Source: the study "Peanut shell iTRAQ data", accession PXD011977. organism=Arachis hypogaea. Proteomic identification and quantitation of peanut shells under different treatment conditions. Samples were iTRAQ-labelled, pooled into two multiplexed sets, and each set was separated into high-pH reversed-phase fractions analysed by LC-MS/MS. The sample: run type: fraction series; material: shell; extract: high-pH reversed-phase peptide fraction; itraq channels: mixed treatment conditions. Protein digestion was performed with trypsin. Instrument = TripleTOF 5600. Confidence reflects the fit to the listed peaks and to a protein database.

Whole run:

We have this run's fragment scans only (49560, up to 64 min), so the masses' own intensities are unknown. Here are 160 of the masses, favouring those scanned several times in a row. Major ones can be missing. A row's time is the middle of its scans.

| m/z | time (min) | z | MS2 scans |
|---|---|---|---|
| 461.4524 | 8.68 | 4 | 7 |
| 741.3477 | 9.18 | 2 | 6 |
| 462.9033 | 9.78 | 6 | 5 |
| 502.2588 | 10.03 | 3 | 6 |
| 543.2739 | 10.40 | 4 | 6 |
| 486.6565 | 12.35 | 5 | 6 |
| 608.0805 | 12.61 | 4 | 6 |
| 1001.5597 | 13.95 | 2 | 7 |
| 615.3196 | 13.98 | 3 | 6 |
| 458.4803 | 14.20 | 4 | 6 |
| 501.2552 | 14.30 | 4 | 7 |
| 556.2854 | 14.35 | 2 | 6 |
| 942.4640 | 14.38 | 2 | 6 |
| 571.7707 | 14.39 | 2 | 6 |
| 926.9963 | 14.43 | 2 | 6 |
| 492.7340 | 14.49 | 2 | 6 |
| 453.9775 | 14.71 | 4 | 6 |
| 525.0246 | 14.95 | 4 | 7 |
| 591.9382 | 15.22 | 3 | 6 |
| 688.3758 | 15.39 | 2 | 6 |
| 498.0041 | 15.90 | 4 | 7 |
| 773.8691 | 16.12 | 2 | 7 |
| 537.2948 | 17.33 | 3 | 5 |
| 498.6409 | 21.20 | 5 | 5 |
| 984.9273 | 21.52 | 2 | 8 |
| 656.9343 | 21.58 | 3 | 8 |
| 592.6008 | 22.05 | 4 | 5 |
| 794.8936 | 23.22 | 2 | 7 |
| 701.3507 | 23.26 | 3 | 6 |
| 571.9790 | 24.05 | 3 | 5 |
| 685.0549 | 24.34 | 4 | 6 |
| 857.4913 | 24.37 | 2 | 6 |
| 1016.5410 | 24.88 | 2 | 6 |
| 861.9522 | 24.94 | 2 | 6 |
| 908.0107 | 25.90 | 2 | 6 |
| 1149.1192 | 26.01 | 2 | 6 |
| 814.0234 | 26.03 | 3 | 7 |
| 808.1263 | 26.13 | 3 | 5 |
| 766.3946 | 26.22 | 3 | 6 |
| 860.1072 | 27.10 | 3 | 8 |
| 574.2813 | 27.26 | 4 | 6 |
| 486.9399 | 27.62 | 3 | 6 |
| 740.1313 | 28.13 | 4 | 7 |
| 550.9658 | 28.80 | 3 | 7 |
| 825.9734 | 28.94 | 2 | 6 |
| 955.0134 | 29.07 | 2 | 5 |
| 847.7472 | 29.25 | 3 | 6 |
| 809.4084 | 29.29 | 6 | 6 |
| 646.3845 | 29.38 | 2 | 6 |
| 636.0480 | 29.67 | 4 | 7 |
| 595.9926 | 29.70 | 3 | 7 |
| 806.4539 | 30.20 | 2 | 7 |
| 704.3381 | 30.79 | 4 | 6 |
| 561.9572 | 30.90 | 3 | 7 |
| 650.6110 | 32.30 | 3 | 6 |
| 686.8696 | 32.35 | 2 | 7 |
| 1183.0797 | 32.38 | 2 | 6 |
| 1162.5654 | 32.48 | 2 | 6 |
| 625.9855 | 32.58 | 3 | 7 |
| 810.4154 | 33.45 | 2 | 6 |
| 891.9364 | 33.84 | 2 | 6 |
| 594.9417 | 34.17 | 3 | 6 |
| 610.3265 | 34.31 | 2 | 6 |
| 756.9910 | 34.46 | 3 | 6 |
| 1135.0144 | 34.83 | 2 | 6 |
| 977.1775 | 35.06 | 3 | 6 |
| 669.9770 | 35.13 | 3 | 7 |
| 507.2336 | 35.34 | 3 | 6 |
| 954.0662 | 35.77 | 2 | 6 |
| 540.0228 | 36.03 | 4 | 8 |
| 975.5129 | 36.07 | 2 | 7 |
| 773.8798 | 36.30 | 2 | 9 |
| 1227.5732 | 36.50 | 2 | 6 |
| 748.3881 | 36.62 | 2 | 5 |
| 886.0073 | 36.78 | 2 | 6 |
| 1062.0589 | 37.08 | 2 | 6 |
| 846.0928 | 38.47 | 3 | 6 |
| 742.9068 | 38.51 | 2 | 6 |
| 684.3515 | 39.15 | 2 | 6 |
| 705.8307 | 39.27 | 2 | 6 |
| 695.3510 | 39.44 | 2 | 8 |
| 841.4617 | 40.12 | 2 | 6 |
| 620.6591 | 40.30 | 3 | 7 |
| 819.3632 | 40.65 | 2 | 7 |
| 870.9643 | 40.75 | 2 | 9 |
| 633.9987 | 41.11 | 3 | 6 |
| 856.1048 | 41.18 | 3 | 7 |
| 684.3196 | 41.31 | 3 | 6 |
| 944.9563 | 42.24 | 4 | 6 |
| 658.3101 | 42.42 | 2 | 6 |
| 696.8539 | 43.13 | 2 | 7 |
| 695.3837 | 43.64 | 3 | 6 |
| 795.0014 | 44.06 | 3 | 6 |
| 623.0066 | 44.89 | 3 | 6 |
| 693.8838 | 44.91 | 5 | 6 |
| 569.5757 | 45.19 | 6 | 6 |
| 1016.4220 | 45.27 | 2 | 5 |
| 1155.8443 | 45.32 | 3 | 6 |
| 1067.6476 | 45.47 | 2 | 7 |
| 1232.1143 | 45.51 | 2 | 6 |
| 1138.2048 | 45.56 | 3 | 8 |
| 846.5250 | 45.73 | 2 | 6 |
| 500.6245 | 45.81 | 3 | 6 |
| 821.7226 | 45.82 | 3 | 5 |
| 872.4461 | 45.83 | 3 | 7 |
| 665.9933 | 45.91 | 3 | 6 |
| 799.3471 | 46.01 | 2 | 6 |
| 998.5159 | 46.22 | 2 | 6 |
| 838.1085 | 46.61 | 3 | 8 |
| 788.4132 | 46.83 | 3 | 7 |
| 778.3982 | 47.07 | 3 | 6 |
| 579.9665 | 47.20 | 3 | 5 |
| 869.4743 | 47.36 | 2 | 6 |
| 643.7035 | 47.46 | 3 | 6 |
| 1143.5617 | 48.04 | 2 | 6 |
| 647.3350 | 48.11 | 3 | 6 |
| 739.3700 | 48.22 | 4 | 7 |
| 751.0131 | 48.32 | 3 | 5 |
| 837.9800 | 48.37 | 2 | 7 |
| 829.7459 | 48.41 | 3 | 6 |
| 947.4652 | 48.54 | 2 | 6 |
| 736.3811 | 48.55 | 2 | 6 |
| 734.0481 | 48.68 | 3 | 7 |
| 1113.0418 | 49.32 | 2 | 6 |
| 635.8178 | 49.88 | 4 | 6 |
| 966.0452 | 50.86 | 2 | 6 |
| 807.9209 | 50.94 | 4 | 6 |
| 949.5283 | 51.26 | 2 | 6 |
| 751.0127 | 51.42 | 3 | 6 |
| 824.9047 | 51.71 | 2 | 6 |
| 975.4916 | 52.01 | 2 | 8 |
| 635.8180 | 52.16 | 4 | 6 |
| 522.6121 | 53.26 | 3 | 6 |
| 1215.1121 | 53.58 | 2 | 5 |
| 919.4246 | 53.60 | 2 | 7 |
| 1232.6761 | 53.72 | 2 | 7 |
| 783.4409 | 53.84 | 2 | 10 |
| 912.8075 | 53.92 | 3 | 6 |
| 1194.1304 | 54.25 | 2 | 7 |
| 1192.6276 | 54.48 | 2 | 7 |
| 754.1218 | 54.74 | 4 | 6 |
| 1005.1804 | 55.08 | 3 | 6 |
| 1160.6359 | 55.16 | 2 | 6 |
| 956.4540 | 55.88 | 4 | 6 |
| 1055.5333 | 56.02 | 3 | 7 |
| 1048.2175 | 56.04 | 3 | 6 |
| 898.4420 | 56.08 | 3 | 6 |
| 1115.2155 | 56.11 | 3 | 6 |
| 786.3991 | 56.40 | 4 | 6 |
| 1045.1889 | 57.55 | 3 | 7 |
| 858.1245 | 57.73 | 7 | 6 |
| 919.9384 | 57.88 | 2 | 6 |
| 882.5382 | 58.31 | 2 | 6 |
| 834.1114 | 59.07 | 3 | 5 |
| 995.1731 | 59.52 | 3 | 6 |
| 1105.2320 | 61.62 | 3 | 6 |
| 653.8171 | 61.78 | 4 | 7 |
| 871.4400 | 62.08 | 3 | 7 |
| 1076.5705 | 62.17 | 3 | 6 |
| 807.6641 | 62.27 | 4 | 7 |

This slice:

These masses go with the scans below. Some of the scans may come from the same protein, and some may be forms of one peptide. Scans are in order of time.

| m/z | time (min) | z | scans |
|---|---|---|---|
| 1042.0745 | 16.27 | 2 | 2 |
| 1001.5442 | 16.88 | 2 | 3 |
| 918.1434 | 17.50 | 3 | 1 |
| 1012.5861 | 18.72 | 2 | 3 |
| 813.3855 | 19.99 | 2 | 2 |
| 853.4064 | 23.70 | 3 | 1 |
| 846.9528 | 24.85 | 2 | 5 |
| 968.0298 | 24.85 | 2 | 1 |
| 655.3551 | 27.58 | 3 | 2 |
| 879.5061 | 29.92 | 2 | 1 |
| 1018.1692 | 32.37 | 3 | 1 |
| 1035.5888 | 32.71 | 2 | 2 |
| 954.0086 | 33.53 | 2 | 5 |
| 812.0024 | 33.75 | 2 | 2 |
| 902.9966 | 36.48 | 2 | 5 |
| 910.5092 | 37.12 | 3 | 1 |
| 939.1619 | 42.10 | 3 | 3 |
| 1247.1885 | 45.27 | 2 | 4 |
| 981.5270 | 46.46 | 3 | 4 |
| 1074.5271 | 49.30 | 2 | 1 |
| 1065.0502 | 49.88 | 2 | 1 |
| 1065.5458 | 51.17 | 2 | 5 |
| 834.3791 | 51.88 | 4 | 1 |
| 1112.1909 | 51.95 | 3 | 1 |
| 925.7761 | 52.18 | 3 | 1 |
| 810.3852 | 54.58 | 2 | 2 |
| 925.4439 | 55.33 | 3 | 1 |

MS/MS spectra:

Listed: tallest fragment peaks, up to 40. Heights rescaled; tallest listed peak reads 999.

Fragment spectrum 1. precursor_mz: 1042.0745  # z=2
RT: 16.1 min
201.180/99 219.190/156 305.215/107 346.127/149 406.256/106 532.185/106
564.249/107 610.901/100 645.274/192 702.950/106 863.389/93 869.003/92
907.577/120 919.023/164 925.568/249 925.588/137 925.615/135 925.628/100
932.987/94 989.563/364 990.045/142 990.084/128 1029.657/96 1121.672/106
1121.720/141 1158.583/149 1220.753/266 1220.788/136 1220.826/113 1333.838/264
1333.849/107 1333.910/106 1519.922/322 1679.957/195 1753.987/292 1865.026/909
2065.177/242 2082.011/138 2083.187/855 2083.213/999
Fragment assignments: 305.215 = whole tag, 406.256 = b1, 564.249 = y5, 702.950 = b8++, 863.389 = y8, 869.003 = b11++, 907.577 = b3-H2O, 925.588 = b3, 989.563 = b13++, 1121.720 = b5, 1158.583 = y11, 1220.788 = b6, 1333.849 = b7, 1519.922 = b9, 1679.957 = b10, 1865.026 = b12
First choice: [+304.2054]-TSK[+304.2054]PVVIADC[+57.0215]GQLS - confident, 99%

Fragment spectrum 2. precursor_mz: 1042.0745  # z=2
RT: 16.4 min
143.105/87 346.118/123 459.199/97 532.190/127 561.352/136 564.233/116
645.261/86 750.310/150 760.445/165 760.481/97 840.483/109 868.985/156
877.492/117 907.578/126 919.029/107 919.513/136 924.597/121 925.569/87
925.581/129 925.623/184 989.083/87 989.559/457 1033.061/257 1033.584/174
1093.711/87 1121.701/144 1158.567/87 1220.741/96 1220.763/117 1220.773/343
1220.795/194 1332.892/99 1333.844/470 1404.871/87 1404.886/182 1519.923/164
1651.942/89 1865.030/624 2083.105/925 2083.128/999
The same precursor as scan 1 and at about the same time. The peaks in common include that scan's b5, b6, b7, b9, b11++, b12, b13++ and y11.
Fragment assignments: 346.118 = internal C[+57.0215]GQ, 459.199 = internal C[+57.0215]GQL, 564.233 = y5, 750.310 = y7, 760.445 = b9++, 840.483 = b10++, 868.985 = b11++, 907.578 = b3-H2O, 925.581 = b3, 989.559 = b13++, 1033.061 = precursor-H2O++, 1033.584 = precursor-NH3++, 1093.711 = a5, 1121.701 = b5, 1158.567 = y11, 1220.773 = b6, 1333.844 = b7, 1404.886 = b8, 1519.923 = b9, 1865.030 = b12, 2083.128 = precursor
First choice: [+304.2054]-TSK[+304.2054]PVVIADC[+57.0215]GQLS - confident, 99%

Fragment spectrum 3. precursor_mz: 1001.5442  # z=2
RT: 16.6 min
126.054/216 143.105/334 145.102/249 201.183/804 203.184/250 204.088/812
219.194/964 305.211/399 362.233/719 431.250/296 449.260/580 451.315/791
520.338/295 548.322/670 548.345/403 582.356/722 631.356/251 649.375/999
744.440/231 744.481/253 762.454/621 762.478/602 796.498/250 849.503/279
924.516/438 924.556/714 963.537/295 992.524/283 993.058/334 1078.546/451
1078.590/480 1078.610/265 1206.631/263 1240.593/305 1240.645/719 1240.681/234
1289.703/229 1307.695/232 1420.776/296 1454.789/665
Fragment assignments: 305.211 = whole tag, 362.233 = b1, 431.250 = b2-H2O, 449.260 = b2, 451.315 = y1, 520.338 = a3, 548.345 = b3, 582.356 = y2, 631.356 = b4-H2O, 649.375 = b4, 744.440 = b5-H2O, 762.478 = b5, 796.498 = y4, 849.503 = b6, 924.556 = y6, 963.537 = b7, 992.524 = precursor-H2O++, 993.058 = precursor-NH3++, 1078.590 = b8, 1206.631 = b10, 1240.645 = y9, 1289.703 = b11-H2O, 1307.695 = b11, 1420.776 = b12, 1454.789 = y11
First choice: [+304.2054]-GSVTISNDGATIMK[+304.2054] - confident, 99%

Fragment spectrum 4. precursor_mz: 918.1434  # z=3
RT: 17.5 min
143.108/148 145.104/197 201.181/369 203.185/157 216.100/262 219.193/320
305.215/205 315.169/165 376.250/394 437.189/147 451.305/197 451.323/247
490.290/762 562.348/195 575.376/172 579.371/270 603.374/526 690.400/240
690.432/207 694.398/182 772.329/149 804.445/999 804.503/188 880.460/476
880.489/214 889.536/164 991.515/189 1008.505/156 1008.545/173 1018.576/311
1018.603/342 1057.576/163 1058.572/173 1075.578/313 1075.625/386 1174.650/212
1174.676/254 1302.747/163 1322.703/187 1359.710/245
Fragment assignments: 216.100 = internal TN, 305.215 = whole tag, 315.169 = internal NIS, 376.250 = b1, 451.323 = y1, 490.290 = b2, 562.348 = y2-NH3, 575.376 = a3, 579.371 = y2, 603.374 = b3, 690.400 = b4, 694.398 = y3, 804.445 = b5, 880.460 = y5, 991.515 = y6-NH3, 1008.545 = y6, 1018.576 = b7, 1057.576 = b8-H2O, 1058.572 = b8-NH3, 1075.578 = y18++, 1075.625 = b8, 1174.676 = b9, 1302.747 = b10, 1322.703 = y9, 1359.710 = b11
First choice: [+304.2054]-ANISNLTGVQGATNVQGEDQK[+304.2054] - confident, 99%

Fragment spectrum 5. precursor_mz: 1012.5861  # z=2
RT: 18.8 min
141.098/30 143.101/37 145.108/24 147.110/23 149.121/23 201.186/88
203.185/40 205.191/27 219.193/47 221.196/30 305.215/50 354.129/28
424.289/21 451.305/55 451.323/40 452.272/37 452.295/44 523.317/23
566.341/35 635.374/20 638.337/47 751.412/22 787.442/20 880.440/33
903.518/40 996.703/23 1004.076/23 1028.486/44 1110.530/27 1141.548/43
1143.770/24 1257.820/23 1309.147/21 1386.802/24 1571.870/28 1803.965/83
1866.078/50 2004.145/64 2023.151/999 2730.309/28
Fragment assignments: 305.215 = whole tag, 424.289 = a1, 451.323 = y1, 452.272 = b1, 523.317 = b2, 638.337 = b3, 787.442 = b8++, 996.703 = y3, 1004.076 = precursor-NH3++, 1028.486 = b6, 1141.548 = b7, 1143.770 = y4, 1257.820 = y5, 1386.802 = y6
First choice: [+304.2054]-FADENFIK[+304.2054]K[+304.2054] - probable, 95%

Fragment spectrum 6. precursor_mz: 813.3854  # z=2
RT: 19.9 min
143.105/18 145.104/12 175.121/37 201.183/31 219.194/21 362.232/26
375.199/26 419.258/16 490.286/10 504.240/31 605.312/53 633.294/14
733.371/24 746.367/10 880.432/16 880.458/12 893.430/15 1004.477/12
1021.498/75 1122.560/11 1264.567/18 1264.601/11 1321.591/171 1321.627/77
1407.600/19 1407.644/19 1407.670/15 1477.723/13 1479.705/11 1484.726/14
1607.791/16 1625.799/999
Fragment assignments: 175.121 = y1, 362.232 = b1, 375.199 = y3, 419.258 = b2, 490.286 = b3, 504.240 = y4, 605.312 = b4, 633.294 = y5, 733.371 = b5, 746.367 = y6, 880.458 = b6, 893.430 = y7, 1004.477 = y8-NH3, 1021.498 = y8, 1122.560 = b8, 1264.567 = y11, 1625.799 = precursor
First choice: [+304.2054]-GGADQFIEEAER - confident, 99%

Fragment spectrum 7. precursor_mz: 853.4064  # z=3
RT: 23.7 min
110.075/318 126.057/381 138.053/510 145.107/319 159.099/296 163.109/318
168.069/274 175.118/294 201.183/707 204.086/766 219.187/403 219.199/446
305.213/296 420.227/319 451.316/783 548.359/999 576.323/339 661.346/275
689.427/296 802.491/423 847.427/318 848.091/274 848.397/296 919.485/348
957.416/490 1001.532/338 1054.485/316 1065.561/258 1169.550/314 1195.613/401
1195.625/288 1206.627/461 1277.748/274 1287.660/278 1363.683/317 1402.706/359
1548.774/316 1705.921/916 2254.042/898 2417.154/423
Fragment assignments: 175.118 = y1, 305.213 = whole tag, 661.346 = y6, 847.427 = y7, 1195.625 = b7, 1363.683 = y11, 1402.706 = b9-H2O, 1548.774 = b10
First choice: [+304.2054]-FITRDEEPQQYWQTAGER - probable, 90%

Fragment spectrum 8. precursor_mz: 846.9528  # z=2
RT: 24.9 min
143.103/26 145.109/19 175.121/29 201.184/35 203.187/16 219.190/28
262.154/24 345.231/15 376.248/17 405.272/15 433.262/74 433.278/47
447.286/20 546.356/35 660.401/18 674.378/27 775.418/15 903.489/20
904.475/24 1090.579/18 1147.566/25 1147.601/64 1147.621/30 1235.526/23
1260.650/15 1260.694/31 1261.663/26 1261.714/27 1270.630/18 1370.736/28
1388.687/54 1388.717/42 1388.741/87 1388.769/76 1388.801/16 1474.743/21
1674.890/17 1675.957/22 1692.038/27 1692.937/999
Fragment assignments: 175.121 = y1, 345.231 = y3, 405.272 = a1, 433.278 = b1, 546.356 = b2, 674.378 = y6, 904.475 = y8, 1090.579 = y10, 1147.601 = y11, 1260.694 = y12, 1261.714 = y12 iso1, 1692.937 = precursor
First choice: [+304.2054]-QIGSVTESIEAVR - probable, 90%

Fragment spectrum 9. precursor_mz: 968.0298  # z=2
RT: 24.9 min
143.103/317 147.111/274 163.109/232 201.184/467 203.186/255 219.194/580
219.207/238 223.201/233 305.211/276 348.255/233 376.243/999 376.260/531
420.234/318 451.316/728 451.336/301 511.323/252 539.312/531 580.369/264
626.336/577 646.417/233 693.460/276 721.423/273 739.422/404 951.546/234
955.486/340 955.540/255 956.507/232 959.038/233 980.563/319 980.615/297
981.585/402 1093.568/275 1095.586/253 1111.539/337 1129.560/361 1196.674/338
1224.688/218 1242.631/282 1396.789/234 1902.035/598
Fragment assignments: 305.211 = whole tag, 348.255 = a1, 376.243 = b1, 451.316 = y1, 511.323 = a2, 539.312 = b2, 580.369 = y2, 626.336 = b3, 693.460 = y3, 721.423 = b4-H2O, 739.422 = b4, 955.486 = b6, 959.038 = precursor-H2O++, 980.615 = y6, 1095.586 = y7, 1111.539 = b8-H2O, 1129.560 = b8, 1196.674 = y8, 1224.688 = b9-H2O, 1242.631 = b9, 1396.789 = y10
First choice: [+304.2054]-AYSITDSSILEK[+304.2054] - confident, 99%

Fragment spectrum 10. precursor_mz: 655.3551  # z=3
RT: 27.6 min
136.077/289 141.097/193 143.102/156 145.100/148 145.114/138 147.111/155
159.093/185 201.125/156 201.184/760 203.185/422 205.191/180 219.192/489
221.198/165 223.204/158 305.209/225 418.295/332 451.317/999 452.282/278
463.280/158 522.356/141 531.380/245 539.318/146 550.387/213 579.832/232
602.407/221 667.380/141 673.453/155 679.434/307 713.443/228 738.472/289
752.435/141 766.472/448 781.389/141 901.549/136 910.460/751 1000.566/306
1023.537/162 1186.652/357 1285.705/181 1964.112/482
Fragment assignments: 136.077 = immonium Y, 305.209 = whole tag, 451.317 = y1, 452.282 = b1, 539.318 = b2, 550.387 = y2, 667.380 = b3, 713.443 = y3, 910.460 = b5, 1023.537 = b6, 1964.112 = precursor
First choice: [+304.2054]-FSQNEIVEYVK[+304.2054] - confident, 99%

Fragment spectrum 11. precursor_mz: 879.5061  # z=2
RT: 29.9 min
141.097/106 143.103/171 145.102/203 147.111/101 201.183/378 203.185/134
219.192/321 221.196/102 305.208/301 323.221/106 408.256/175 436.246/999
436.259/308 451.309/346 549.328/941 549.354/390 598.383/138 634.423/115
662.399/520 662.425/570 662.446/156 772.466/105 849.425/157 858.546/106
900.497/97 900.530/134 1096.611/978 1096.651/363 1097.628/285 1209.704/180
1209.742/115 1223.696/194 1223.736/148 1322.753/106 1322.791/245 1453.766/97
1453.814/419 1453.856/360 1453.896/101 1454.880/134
Fragment assignments: 305.208 = whole tag, 408.256 = a1, 436.259 = b1, 451.309 = y1, 549.328 = b2, 598.383 = y2, 634.423 = a3, 662.425 = b3, 772.466 = y4, 858.546 = b5, 900.497 = y6, 1096.611 = y8, 1097.628 = y8 iso1, 1209.704 = y9, 1322.791 = y10
First choice: [+304.2054]-MILPVGASSFK[+304.2054] - confident, 99%

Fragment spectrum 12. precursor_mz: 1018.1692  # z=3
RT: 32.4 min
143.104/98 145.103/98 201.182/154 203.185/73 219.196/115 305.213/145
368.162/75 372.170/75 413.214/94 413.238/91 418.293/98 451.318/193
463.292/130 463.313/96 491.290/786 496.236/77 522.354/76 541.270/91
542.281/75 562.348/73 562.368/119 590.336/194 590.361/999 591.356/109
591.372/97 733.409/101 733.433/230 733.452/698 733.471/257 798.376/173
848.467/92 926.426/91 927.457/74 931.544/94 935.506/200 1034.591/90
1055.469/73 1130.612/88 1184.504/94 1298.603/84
Fragment assignments: 305.213 = whole tag, 413.214 = internal PPFA, 451.318 = y1, 463.292 = a1, 491.290 = b1, 522.354 = y2, 541.270 = internal PPFAQ, 562.368 = a2, 590.361 = b2, 591.356 = b2 iso1, 591.372 = b2 iso1, 733.452 = y4, 848.467 = y5, 931.544 = b5, 935.506 = y6, 1034.591 = y7, 1130.612 = b7
First choice: [+304.2054]-WVPPFAQQEQEENMVSDPNAK[+304.2054] - confident, 99%

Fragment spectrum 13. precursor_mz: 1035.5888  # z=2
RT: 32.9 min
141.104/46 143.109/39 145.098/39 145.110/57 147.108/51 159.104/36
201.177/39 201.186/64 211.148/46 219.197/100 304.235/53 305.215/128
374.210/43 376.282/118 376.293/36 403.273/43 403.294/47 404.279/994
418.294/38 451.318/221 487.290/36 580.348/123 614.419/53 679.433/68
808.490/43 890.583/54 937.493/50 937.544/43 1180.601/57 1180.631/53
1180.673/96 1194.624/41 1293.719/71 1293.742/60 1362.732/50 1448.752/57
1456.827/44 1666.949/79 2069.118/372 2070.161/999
Fragment assignments: 211.148 = internal PL, 305.215 = whole tag, 374.210 = internal PLY, 376.282 = a1, 404.279 = b1, 451.318 = y1, 487.290 = internal PLYI, 580.348 = y2, 614.419 = b3, 679.433 = y3, 808.490 = y4, 890.583 = b5, 937.493 = y5, 1180.631 = y8, 1293.719 = y9, 1456.827 = y10, 1666.949 = y12
First choice: [+304.2054]-VPLYIGSVEEVEK[+304.2054] - confident, 99%

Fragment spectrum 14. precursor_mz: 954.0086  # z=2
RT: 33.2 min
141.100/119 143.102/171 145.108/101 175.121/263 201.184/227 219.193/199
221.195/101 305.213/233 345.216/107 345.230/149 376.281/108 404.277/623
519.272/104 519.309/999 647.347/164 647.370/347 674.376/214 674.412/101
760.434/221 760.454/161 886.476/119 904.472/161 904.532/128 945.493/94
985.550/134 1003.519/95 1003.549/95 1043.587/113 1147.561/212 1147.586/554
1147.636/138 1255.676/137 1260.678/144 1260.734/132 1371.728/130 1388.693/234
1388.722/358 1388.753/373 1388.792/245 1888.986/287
Compared with scan 8, the neutral mass is about 214.11 Da heavier. The peaks in common include scan 8's y1, y3, y6, y8, y11 and y12. Shifted by that mass: scan 8's b2 to 760.454 (b4 here).
Fragment assignments: 175.121 = y1, 305.213 = whole tag, 345.230 = y3, 376.281 = a1, 404.277 = b1, 519.309 = b2, 647.370 = b3, 674.376 = y6, 760.454 = b4, 886.476 = b6-H2O, 904.472 = y8, 904.532 = b6, 945.493 = precursor-NH3++, 985.550 = b7-H2O, 1003.549 = b7, 1147.586 = y11, 1260.678 = y12, 1371.728 = y13-NH3, 1388.753 = y13
First choice: [+304.2054]-VN[+0.9840]QIGSVTESIEAVR - confident, 99%

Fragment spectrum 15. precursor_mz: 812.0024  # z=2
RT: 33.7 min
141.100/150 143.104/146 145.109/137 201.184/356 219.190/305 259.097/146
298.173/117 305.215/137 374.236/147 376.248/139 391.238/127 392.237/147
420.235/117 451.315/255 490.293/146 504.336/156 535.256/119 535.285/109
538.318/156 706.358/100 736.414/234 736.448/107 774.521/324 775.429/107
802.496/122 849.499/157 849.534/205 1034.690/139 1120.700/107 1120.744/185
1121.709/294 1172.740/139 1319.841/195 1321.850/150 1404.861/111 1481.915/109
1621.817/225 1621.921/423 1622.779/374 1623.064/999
Fragment assignments: 305.215 = whole tag, 376.248 = b1, 451.315 = y1, 490.293 = b3, 736.414 = b5, 774.521 = y4, 849.499 = b6, 1034.690 = y6, 1172.740 = b9
First choice: [+304.2054]-AGGVFLPIIK[+304.2054] - confident, 99%

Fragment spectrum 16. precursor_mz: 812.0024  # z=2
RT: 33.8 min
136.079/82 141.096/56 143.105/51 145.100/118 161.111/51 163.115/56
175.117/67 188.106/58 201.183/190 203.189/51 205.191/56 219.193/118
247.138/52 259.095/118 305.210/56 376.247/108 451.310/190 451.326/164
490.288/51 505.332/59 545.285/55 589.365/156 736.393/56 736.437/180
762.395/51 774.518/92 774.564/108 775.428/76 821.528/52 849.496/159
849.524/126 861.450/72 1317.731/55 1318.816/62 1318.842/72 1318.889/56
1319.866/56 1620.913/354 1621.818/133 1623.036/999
Same precursor as scan 15 and at about the same time. The peaks in common include scan 15's b1, b3, y1 and y4.
Fragment assignments: 305.210 = whole tag, 376.247 = b1, 451.310 = y1, 490.288 = b3, 589.365 = b4, 736.437 = b5, 774.518 = y4, 849.524 = b6, 1623.036 = precursor
First choice: [+304.2054]-AGGVFLPIIK[+304.2054] - confident, 99%

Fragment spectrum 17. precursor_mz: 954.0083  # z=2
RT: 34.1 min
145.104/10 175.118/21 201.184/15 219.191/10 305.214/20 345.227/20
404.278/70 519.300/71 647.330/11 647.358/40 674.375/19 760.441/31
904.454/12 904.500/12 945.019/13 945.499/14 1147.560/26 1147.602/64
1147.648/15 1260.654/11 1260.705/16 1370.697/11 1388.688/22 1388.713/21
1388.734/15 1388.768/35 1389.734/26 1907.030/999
The same precursor as scan 14. Recurring here: that scan's b4, y1, y3, y6, y8, y11, y12 and y13.
Fragment assignments: 175.118 = y1, 305.214 = whole tag, 345.227 = y3, 404.278 = b1, 519.300 = b2, 647.358 = b3, 674.375 = y6, 760.441 = b4, 904.454 = y8, 904.500 = b6, 945.019 = precursor-H2O++, 945.499 = precursor-NH3++, 1147.602 = y11, 1260.705 = y12, 1370.697 = y13-H2O, 1388.734 = y13, 1907.030 = precursor
First choice: [+304.2054]-VN[+0.9840]QIGSVTESIEAVR - confident, 98%

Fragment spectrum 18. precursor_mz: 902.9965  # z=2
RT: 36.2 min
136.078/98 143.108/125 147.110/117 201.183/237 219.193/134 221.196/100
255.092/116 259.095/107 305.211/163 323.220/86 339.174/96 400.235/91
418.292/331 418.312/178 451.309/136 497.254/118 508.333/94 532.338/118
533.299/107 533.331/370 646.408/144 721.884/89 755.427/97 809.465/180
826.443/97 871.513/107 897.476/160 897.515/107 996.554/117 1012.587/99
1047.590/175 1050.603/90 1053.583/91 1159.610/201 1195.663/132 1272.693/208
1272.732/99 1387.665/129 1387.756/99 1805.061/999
Fragment assignments: 136.078 = immonium Y, 305.211 = whole tag, 400.235 = y3, 418.292 = b1, 497.254 = y4-NH3, 533.331 = b2, 646.408 = b3, 755.427 = y7, 809.465 = b4, 826.443 = y8, 897.476 = y9, 996.554 = y10, 1050.603 = b7, 1159.610 = y11, 1272.693 = y12, 1387.756 = y13
First choice: [+304.2054]-LDLYVAAAGINPQR - confident, 99%

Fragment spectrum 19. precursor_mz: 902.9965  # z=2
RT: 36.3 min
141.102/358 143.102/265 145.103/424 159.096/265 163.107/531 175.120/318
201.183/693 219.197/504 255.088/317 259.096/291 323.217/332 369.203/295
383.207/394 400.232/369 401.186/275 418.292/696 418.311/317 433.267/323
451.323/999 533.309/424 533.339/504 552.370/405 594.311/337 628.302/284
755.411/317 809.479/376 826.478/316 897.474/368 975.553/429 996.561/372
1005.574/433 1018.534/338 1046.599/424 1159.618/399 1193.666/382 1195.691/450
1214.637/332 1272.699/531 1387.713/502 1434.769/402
Same precursor as scan 18 and at about the same time. The peaks in common include scan 18's b1, b4, y3, y7, y9, y10, y11 and y12.
Fragment assignments: 175.120 = y1, 383.207 = y3-NH3, 400.232 = y3, 418.292 = b1, 533.309 = b2, 755.411 = y7, 809.479 = b4, 826.478 = y8, 897.474 = y9, 996.561 = y10, 1159.618 = y11, 1272.699 = y12, 1387.713 = y13
First choice: [+304.2054]-LDLYVAAAGINPQR - confident, 99%

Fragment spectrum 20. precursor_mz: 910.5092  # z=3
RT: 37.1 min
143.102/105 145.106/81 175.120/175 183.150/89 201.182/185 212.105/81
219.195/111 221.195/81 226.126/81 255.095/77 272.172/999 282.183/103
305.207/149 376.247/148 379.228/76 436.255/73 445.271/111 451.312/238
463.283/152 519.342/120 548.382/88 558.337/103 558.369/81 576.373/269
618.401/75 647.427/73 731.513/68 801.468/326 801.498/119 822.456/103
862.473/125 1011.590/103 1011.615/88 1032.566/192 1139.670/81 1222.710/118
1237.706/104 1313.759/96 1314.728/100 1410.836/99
Fragment assignments: 175.120 = y1, 212.105 = internal PN, 272.172 = y2, 282.183 = internal PLA, 376.247 = b1, 436.255 = internal LPQP, 445.271 = b2-H2O, 463.283 = b2, 548.382 = a3, 558.369 = b3-H2O, 576.373 = b3, 801.468 = b5, 822.456 = y8, 1011.615 = b7, 1032.566 = y10, 1222.710 = b9, 1313.759 = y13, 1410.836 = y14
First choice: [+304.2054]-ASLPQPLPNPPPLAPIPVAAPDPR - confident, 99%

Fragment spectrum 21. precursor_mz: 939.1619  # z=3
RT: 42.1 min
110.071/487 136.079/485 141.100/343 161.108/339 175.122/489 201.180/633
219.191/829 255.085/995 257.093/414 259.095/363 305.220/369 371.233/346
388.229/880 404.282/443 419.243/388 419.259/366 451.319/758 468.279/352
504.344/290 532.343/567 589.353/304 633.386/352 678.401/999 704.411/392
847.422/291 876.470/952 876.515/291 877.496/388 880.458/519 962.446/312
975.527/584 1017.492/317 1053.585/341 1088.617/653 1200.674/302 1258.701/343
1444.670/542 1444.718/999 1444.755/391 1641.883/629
Fragment assignments: 110.071 = immonium H, 175.122 = y1, 419.259 = b1, 504.344 = a2, 532.343 = b2, 633.386 = b3, 678.401 = y6, 704.411 = b4, 876.470 = b6, 880.458 = y8, 975.527 = b7, 1017.492 = y9, 1088.617 = b8, 1258.701 = b10, 1444.718 = y14
First choice: [+304.2054]-NITAGDVLIGLPSSGVHSN[+0.9840]GFSLVR - probable, 95%

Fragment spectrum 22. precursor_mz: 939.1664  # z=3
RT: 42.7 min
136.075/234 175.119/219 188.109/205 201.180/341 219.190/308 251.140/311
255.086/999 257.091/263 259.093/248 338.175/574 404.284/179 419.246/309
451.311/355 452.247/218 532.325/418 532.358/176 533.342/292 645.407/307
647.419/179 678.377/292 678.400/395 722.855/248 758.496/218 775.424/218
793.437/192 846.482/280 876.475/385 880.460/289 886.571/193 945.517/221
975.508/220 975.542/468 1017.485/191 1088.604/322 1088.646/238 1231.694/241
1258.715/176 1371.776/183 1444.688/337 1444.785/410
The same precursor as scan 21. Shared peaks include that scan's b7, b8, b10, y1, y6, y8, y9 and y14.
Fragment assignments: 175.119 = y1, 419.246 = b1, 532.325 = b2, 678.400 = y6, 722.855 = y14++, 775.424 = y7-H2O, 793.437 = y7, 876.475 = b6, 880.460 = y8, 975.542 = b7, 1017.485 = y9, 1088.604 = b8, 1258.715 = b10, 1371.776 = b11, 1444.688 = y14
First choice: [+304.2054]-NITAGDVLIGLPSSGVHSN[+0.9840]GFSLVR - probable, 95%

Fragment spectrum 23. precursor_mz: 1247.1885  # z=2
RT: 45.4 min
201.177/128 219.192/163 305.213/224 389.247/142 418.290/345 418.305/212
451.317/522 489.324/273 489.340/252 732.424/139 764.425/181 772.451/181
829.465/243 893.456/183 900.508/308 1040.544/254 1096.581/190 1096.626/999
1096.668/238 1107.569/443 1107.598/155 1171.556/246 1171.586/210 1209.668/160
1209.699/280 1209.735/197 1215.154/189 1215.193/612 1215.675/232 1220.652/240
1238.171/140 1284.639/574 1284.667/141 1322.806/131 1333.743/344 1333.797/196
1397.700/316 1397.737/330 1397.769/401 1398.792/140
Relative to scan 11, this peptide measures about 735.36 Da heavier. The peaks in common include that scan's y1, y4, y6, y8, y9 and y10. Shifted by that mass: scan 11's b2 to 1284.667 (b8 here).
Fragment assignments: 305.213 = whole tag, 418.290 = b1, 451.317 = y1, 489.340 = b2, 764.425 = b4, 772.451 = y4, 829.465 = b5-CH4SO, 893.456 = b5, 900.508 = y6, 1040.544 = b6, 1096.626 = y8, 1107.569 = b7-CH4SO, 1171.586 = b7, 1209.699 = y9, 1215.193 = precursor-CH4SO++, 1215.675 = precursor-CH4SO++ iso1, 1220.652 = b8-CH4SO, 1238.171 = precursor-H2O++, 1284.667 = b8, 1322.806 = y10, 1333.743 = b9-CH4SO, 1397.737 = b9
First choice: [+304.2054]-LAM[+15.9949]QEFMILPVGASSFK[+304.2054] - confident, 99%

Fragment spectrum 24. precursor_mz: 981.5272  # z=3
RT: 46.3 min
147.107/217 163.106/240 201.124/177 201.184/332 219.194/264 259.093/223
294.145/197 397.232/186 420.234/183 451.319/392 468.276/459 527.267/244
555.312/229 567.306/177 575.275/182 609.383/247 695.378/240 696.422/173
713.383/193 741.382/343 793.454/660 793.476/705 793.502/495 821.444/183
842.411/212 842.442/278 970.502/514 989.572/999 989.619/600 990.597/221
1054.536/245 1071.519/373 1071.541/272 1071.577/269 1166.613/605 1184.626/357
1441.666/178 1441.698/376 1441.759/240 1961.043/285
Fragment assignments: 201.124 = internal VT, 397.232 = y5++, 451.319 = y1, 468.276 = b1, 555.312 = b2, 609.383 = y3, 696.422 = y4, 713.383 = a3, 741.382 = b3, 793.476 = y5, 842.442 = b4, 970.502 = b5, 989.572 = y7, 1054.536 = b6-NH3, 1071.541 = b6, 1166.613 = b7-H2O, 1184.626 = b7, 1441.698 = b9
First choice: [+304.2054]-YSWTQTLQEVTVNVPVPSGTK[+304.2054] - confident, 99%

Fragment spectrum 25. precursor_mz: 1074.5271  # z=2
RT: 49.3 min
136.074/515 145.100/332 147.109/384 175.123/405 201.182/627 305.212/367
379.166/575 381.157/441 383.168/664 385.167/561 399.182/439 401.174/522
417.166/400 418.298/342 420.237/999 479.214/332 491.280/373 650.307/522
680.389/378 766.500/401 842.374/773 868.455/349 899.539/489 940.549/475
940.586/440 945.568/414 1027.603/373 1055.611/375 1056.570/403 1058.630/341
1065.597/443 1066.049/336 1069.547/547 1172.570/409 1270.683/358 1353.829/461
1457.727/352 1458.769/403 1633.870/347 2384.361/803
Fragment assignments: 136.074 = immonium Y, 175.123 = y1, 305.212 = whole tag, 420.237 = b1, 491.280 = b2, 1066.049 = precursor-NH3++, 1069.547 = y8, 1457.727 = y12
First choice: [+304.2054]-DAAESTAEGVFWYLER - probable, 90%

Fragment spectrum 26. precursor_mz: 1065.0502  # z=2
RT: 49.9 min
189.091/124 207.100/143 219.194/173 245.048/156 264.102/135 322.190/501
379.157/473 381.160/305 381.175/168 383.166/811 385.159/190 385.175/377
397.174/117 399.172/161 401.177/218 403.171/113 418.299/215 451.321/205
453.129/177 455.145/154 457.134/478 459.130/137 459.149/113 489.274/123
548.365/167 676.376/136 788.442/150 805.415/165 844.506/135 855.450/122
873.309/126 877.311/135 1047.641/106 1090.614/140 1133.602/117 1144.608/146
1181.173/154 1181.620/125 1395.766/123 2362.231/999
Fragment assignments: 322.190 = y2, 418.299 = b1, 676.376 = b3, 805.415 = b4
First choice: [+304.2054]-IEEELGSVAVYAGANFR - probable, 90%

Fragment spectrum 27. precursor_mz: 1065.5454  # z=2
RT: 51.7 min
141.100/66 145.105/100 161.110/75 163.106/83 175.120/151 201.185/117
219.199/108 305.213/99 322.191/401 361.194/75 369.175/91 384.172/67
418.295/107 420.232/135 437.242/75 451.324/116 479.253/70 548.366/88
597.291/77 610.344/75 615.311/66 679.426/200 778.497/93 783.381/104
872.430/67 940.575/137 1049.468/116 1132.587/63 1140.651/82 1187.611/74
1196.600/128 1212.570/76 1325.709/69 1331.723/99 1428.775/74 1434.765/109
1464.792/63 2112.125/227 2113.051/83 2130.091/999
Fragment assignments: 175.120 = y1, 305.213 = whole tag, 322.191 = y2, 418.295 = b1, 783.381 = y15-H2O++, 1212.570 = y12, 1325.709 = y13, 1331.723 = b10, 2130.091 = precursor
First choice: [+304.2054]-IEEELGSVAVYAGAN[+0.9840]FR - likely, 70%; or [+304.2054]-IEEELGSVRYAGEAFR - unlikely, 20%
The fragments do not clearly separate these candidates.

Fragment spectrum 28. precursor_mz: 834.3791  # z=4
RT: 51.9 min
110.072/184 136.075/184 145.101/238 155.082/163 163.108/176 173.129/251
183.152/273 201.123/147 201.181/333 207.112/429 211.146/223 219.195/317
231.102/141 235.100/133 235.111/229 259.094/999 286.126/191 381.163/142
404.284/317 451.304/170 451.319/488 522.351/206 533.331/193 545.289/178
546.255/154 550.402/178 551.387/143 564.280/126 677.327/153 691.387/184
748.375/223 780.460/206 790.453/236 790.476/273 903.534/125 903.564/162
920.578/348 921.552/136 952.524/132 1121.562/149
Fragment assignments: 110.072 = immonium H, 136.075 = immonium Y, 207.112 = a2, 235.111 = b2, 451.319 = y1, 522.351 = y2, 546.255 = b5-H2O, 564.280 = b5, 748.375 = y9++
First choice: SFVTEYPIVSIEDPFDQDDWEHYAK[+304.2054] - possible, 60%

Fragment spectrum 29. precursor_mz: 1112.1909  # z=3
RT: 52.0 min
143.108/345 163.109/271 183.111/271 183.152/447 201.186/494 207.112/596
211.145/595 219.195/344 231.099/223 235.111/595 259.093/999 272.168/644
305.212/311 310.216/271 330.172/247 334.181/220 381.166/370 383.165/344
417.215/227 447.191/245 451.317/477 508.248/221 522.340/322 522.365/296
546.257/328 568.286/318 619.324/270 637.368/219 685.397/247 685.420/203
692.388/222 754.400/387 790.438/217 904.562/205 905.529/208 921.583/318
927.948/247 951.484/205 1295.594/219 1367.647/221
Fragment assignments: 207.112 = a2, 235.111 = b2, 305.212 = whole tag, 310.216 = internal PIV, 330.172 = internal VTE, 334.181 = b3, 417.215 = b4-H2O, 451.317 = y1, 522.365 = y2, 546.257 = b5-H2O, 685.420 = y3, 927.948 = y12++, 951.484 = y5, 1295.594 = y19-H2O++, 1367.647 = y8
First choice: SFVTEYPIVSIEDPFDQDDWEHYAK[+304.2054] - probable, 90%

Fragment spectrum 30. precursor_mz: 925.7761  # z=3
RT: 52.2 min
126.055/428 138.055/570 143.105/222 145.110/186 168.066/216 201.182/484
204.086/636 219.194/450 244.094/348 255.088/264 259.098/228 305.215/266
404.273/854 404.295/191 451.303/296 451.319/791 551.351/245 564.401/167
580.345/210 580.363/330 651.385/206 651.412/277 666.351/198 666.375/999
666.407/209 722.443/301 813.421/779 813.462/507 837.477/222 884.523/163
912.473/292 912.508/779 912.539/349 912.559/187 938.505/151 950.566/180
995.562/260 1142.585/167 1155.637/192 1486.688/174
Fragment assignments: 244.094 = internal N[+0.9840]Q, 305.215 = whole tag, 404.273 = b1, 451.319 = y1, 551.351 = b2, 580.363 = y2, 651.385 = y3, 666.375 = b3, 722.443 = y4, 813.462 = b4, 837.477 = y5, 884.523 = a5, 912.508 = b5, 938.505 = y6, 995.562 = y7, 1142.585 = y8, 1155.637 = b7, 1486.688 = b10
First choice: [+304.2054]-VFDFVN[+0.9840]QESDFFGTDAAEK[+304.2054] - possible, 50%; or [+304.2054]-VFDFVNQ[+0.9840]ESDFFGTDAAEK[+304.2054] - unlikely, 35%; or [+304.2054]-VFDFVNQESDFFGTDAAEK[+304.2054] via the M+1 peak - unlikely, 10%

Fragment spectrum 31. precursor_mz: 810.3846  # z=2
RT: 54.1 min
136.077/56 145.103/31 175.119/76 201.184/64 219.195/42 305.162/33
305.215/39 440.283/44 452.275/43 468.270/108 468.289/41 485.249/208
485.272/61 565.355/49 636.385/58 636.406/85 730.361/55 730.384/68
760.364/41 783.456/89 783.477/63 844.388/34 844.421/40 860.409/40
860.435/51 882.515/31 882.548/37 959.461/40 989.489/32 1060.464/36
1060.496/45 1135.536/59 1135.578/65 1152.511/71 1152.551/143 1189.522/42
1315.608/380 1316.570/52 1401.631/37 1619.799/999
Fragment assignments: 136.077 = immonium Y, 175.119 = y1, 305.162 = y2-NH3, 305.215 = whole tag, 440.283 = a1, 468.270 = b1, 485.249 = y3, 760.364 = b3, 860.435 = y6, 989.489 = y7, 1135.536 = y8-NH3, 1135.578 = b6, 1152.551 = y8, 1619.799 = precursor
First choice: [+304.2054]-YYEFLDYFR - confident, 99%
Further peaks fit a co-eluting peptide: [+304.2054]-FIAFVSAEAETDNPESELR/3 at m/z 810.39, with 636.406 = b3, 730.384 = y6, 783.477 = b4, 844.421 = y7, 882.548 = b5, 1060.496 = y9, 1189.522 = y10

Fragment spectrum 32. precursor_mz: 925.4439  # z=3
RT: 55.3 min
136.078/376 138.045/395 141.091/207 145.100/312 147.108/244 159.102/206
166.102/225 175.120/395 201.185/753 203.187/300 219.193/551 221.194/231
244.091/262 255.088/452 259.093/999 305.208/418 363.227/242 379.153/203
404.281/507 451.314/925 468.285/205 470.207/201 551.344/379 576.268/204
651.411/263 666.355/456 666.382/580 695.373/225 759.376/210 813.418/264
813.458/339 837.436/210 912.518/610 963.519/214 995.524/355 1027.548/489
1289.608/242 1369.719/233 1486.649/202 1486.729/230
Fragment assignments: 305.208 = whole tag, 404.281 = b1, 451.314 = y1, 551.344 = b2, 651.411 = y3, 666.382 = b3, 813.458 = b4, 837.436 = y5, 912.518 = b5, 995.524 = y7
First choice: [+304.2054]-VFDFVNQESDFFGTDAAEK[+304.2054] - confident, 99%

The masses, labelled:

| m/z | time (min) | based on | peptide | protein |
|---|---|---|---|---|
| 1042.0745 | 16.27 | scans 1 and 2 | [+304.2054]-TSK[+304.2054]PVVIADC[+57.0215]GQLS | a variant or close relative of Peptidyl-prolyl cis-trans isomerase (A0A6B9VF68) |
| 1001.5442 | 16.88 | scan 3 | [+304.2054]-GSVTISNDGATIMK[+304.2054] | 3-hydroxy-3-methylglutaryl coenzyme A reductase (A0A445C4E1) |
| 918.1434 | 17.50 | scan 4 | [+304.2054]-ANISNLTGVQGATNVQGEDQK[+304.2054] | fructose-bisphosphatase (A0A445DGE4) |
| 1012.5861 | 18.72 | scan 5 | [+304.2054]-FADENFIK[+304.2054]K[+304.2054] | Peptidyl-prolyl cis-trans isomerase (A0A6B9VF68) |
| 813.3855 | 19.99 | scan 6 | [+304.2054]-GGADQFIEEAER | 3-hydroxy-3-methylglutaryl coenzyme A reductase (A0A445C4E1) |
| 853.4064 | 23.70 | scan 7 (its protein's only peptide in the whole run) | [+304.2054]-FITRDEEPQQYWQTAGER | Transmembrane protein (A0A444ZKT9) (rests on one peptide) |
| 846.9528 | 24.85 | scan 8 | [+304.2054]-QIGSVTESIEAVR | phosphopyruvate hydratase (A0A445CQ67) |
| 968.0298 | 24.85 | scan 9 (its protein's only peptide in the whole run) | [+304.2054]-AYSITDSSILEK[+304.2054] | protein-serine/threonine phosphatase (A0A444Y419) (rests on one peptide) |
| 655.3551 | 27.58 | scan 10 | [+304.2054]-FSQNEIVEYVK[+304.2054] | Malic enzyme (A0A445EIS2) |
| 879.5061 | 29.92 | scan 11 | [+304.2054]-MILPVGASSFK[+304.2054] | phosphopyruvate hydratase (A0A445CQ67) |
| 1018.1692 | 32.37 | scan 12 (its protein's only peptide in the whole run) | [+304.2054]-WVPPFAQQEQEENMVSDPNAK[+304.2054] | Agenet domain-containing protein (A0A444XJI9) (rests on one peptide) |
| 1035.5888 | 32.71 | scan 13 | [+304.2054]-VPLYIGSVEEVEK[+304.2054] | fructose-bisphosphatase (A0A445DGE4) |
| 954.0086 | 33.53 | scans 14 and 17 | [+304.2054]-VN[+0.9840]QIGSVTESIEAVR | phosphopyruvate hydratase (A0A445CQ67) |
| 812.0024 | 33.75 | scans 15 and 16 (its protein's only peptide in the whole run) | [+304.2054]-AGGVFLPIIK[+304.2054] | Dicarboxylate transporter 2.1 (A0A445BAK0) (rests on one peptide) |
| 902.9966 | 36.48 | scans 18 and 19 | [+304.2054]-LDLYVAAAGINPQR | Malic enzyme (A0A445EIS2) |
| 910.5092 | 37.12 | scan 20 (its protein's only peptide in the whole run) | [+304.2054]-ASLPQPLPNPPPLAPIPVAAPDPR | argininosuccinate lyase (A0A445AD39) (rests on one peptide) |
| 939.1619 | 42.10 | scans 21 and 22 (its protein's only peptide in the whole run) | [+304.2054]-NITAGDVLIGLPSSGVHSN[+0.9840]GFSLVR | phosphoribosylformylglycinamidine cyclo-ligase (A0A444ZXS9) (rests on one peptide) |
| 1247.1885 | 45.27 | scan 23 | [+304.2054]-LAM[+15.9949]QEFMILPVGASSFK[+304.2054] | phosphopyruvate hydratase (A0A445CQ67) |
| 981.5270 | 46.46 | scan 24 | [+304.2054]-YSWTQTLQEVTVNVPVPSGTK[+304.2054] | CS domain-containing protein (A0A445BSD7) |
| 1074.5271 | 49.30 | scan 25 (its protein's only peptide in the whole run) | [+304.2054]-DAAESTAEGVFWYLER | Uncharacterized protein (A0A445AVM6) (rests on one peptide) |
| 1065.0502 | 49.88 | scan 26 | [+304.2054]-IEEELGSVAVYAGANFR | phosphopyruvate hydratase (A0A445CQ67) |
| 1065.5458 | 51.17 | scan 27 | [+304.2054]-IEEELGSVAVYAGAN[+0.9840]FR (uncertain) | phosphopyruvate hydratase (A0A445CQ67), if the peptide is right |
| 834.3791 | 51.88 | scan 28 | SFVTEYPIVSIEDPFDQDDWEHYAK[+304.2054] (uncertain) | phosphopyruvate hydratase (A0A445CQ67), if the peptide is right |
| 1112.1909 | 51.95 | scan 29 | SFVTEYPIVSIEDPFDQDDWEHYAK[+304.2054] | phosphopyruvate hydratase (A0A445CQ67) |
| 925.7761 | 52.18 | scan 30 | [+304.2054]-VFDFVN[+0.9840]QESDFFGTDAAEK[+304.2054] (modification uncertain) | CS domain-containing protein (A0A445BSD7) |
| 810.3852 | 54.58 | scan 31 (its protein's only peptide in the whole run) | [+304.2054]-YYEFLDYFR | Serine protease (A0A444XVD8) (rests on one peptide) |
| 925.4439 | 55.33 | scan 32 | [+304.2054]-VFDFVNQESDFFGTDAAEK[+304.2054] | CS domain-containing protein (A0A445BSD7) |

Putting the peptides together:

- Scans 1, 2 and 5: 2 peptides of Peptidyl-prolyl cis-trans isomerase (DS421_19g664410, A0A6B9VF68) or of its close relatives.
- Scans 3 and 6: 2 peptides of 3-hydroxy-3-methylglutaryl coenzyme A reductase (Ahy_A07g031576, A0A445C4E1). These scans cover residues 689-702 and 1011-1022 of its 1195 residues.
- Scans 4 and 13: 2 peptides of fructose-bisphosphatase (Ahy_A04g019694, A0A445DGE4). These scans cover residues 114-134 and 393-405 of its 411 residues.
- Scans 8, 11, 14, 17, 23, 26 and 29: 6 peptides of phosphopyruvate hydratase (Ahy_A06g027922, A0A445CQ67). These scans cover residues 168-184, 289-313, 353-367 and 422-438 of its 444 residues. Scans 27 and 28 may belong here too.
- Scans 10, 18 and 19: 2 peptides of Malic enzyme (Ahy_A02g010012, A0A445EIS2). These scans cover residues 214-227 and 596-606 of its 622 residues.
- Scans 24, 30 and 32: 2 peptides of CS domain-containing protein (Ahy_A08g038016, A0A445BSD7). These scans cover residues 53-71 and 143-163 of its 300 residues.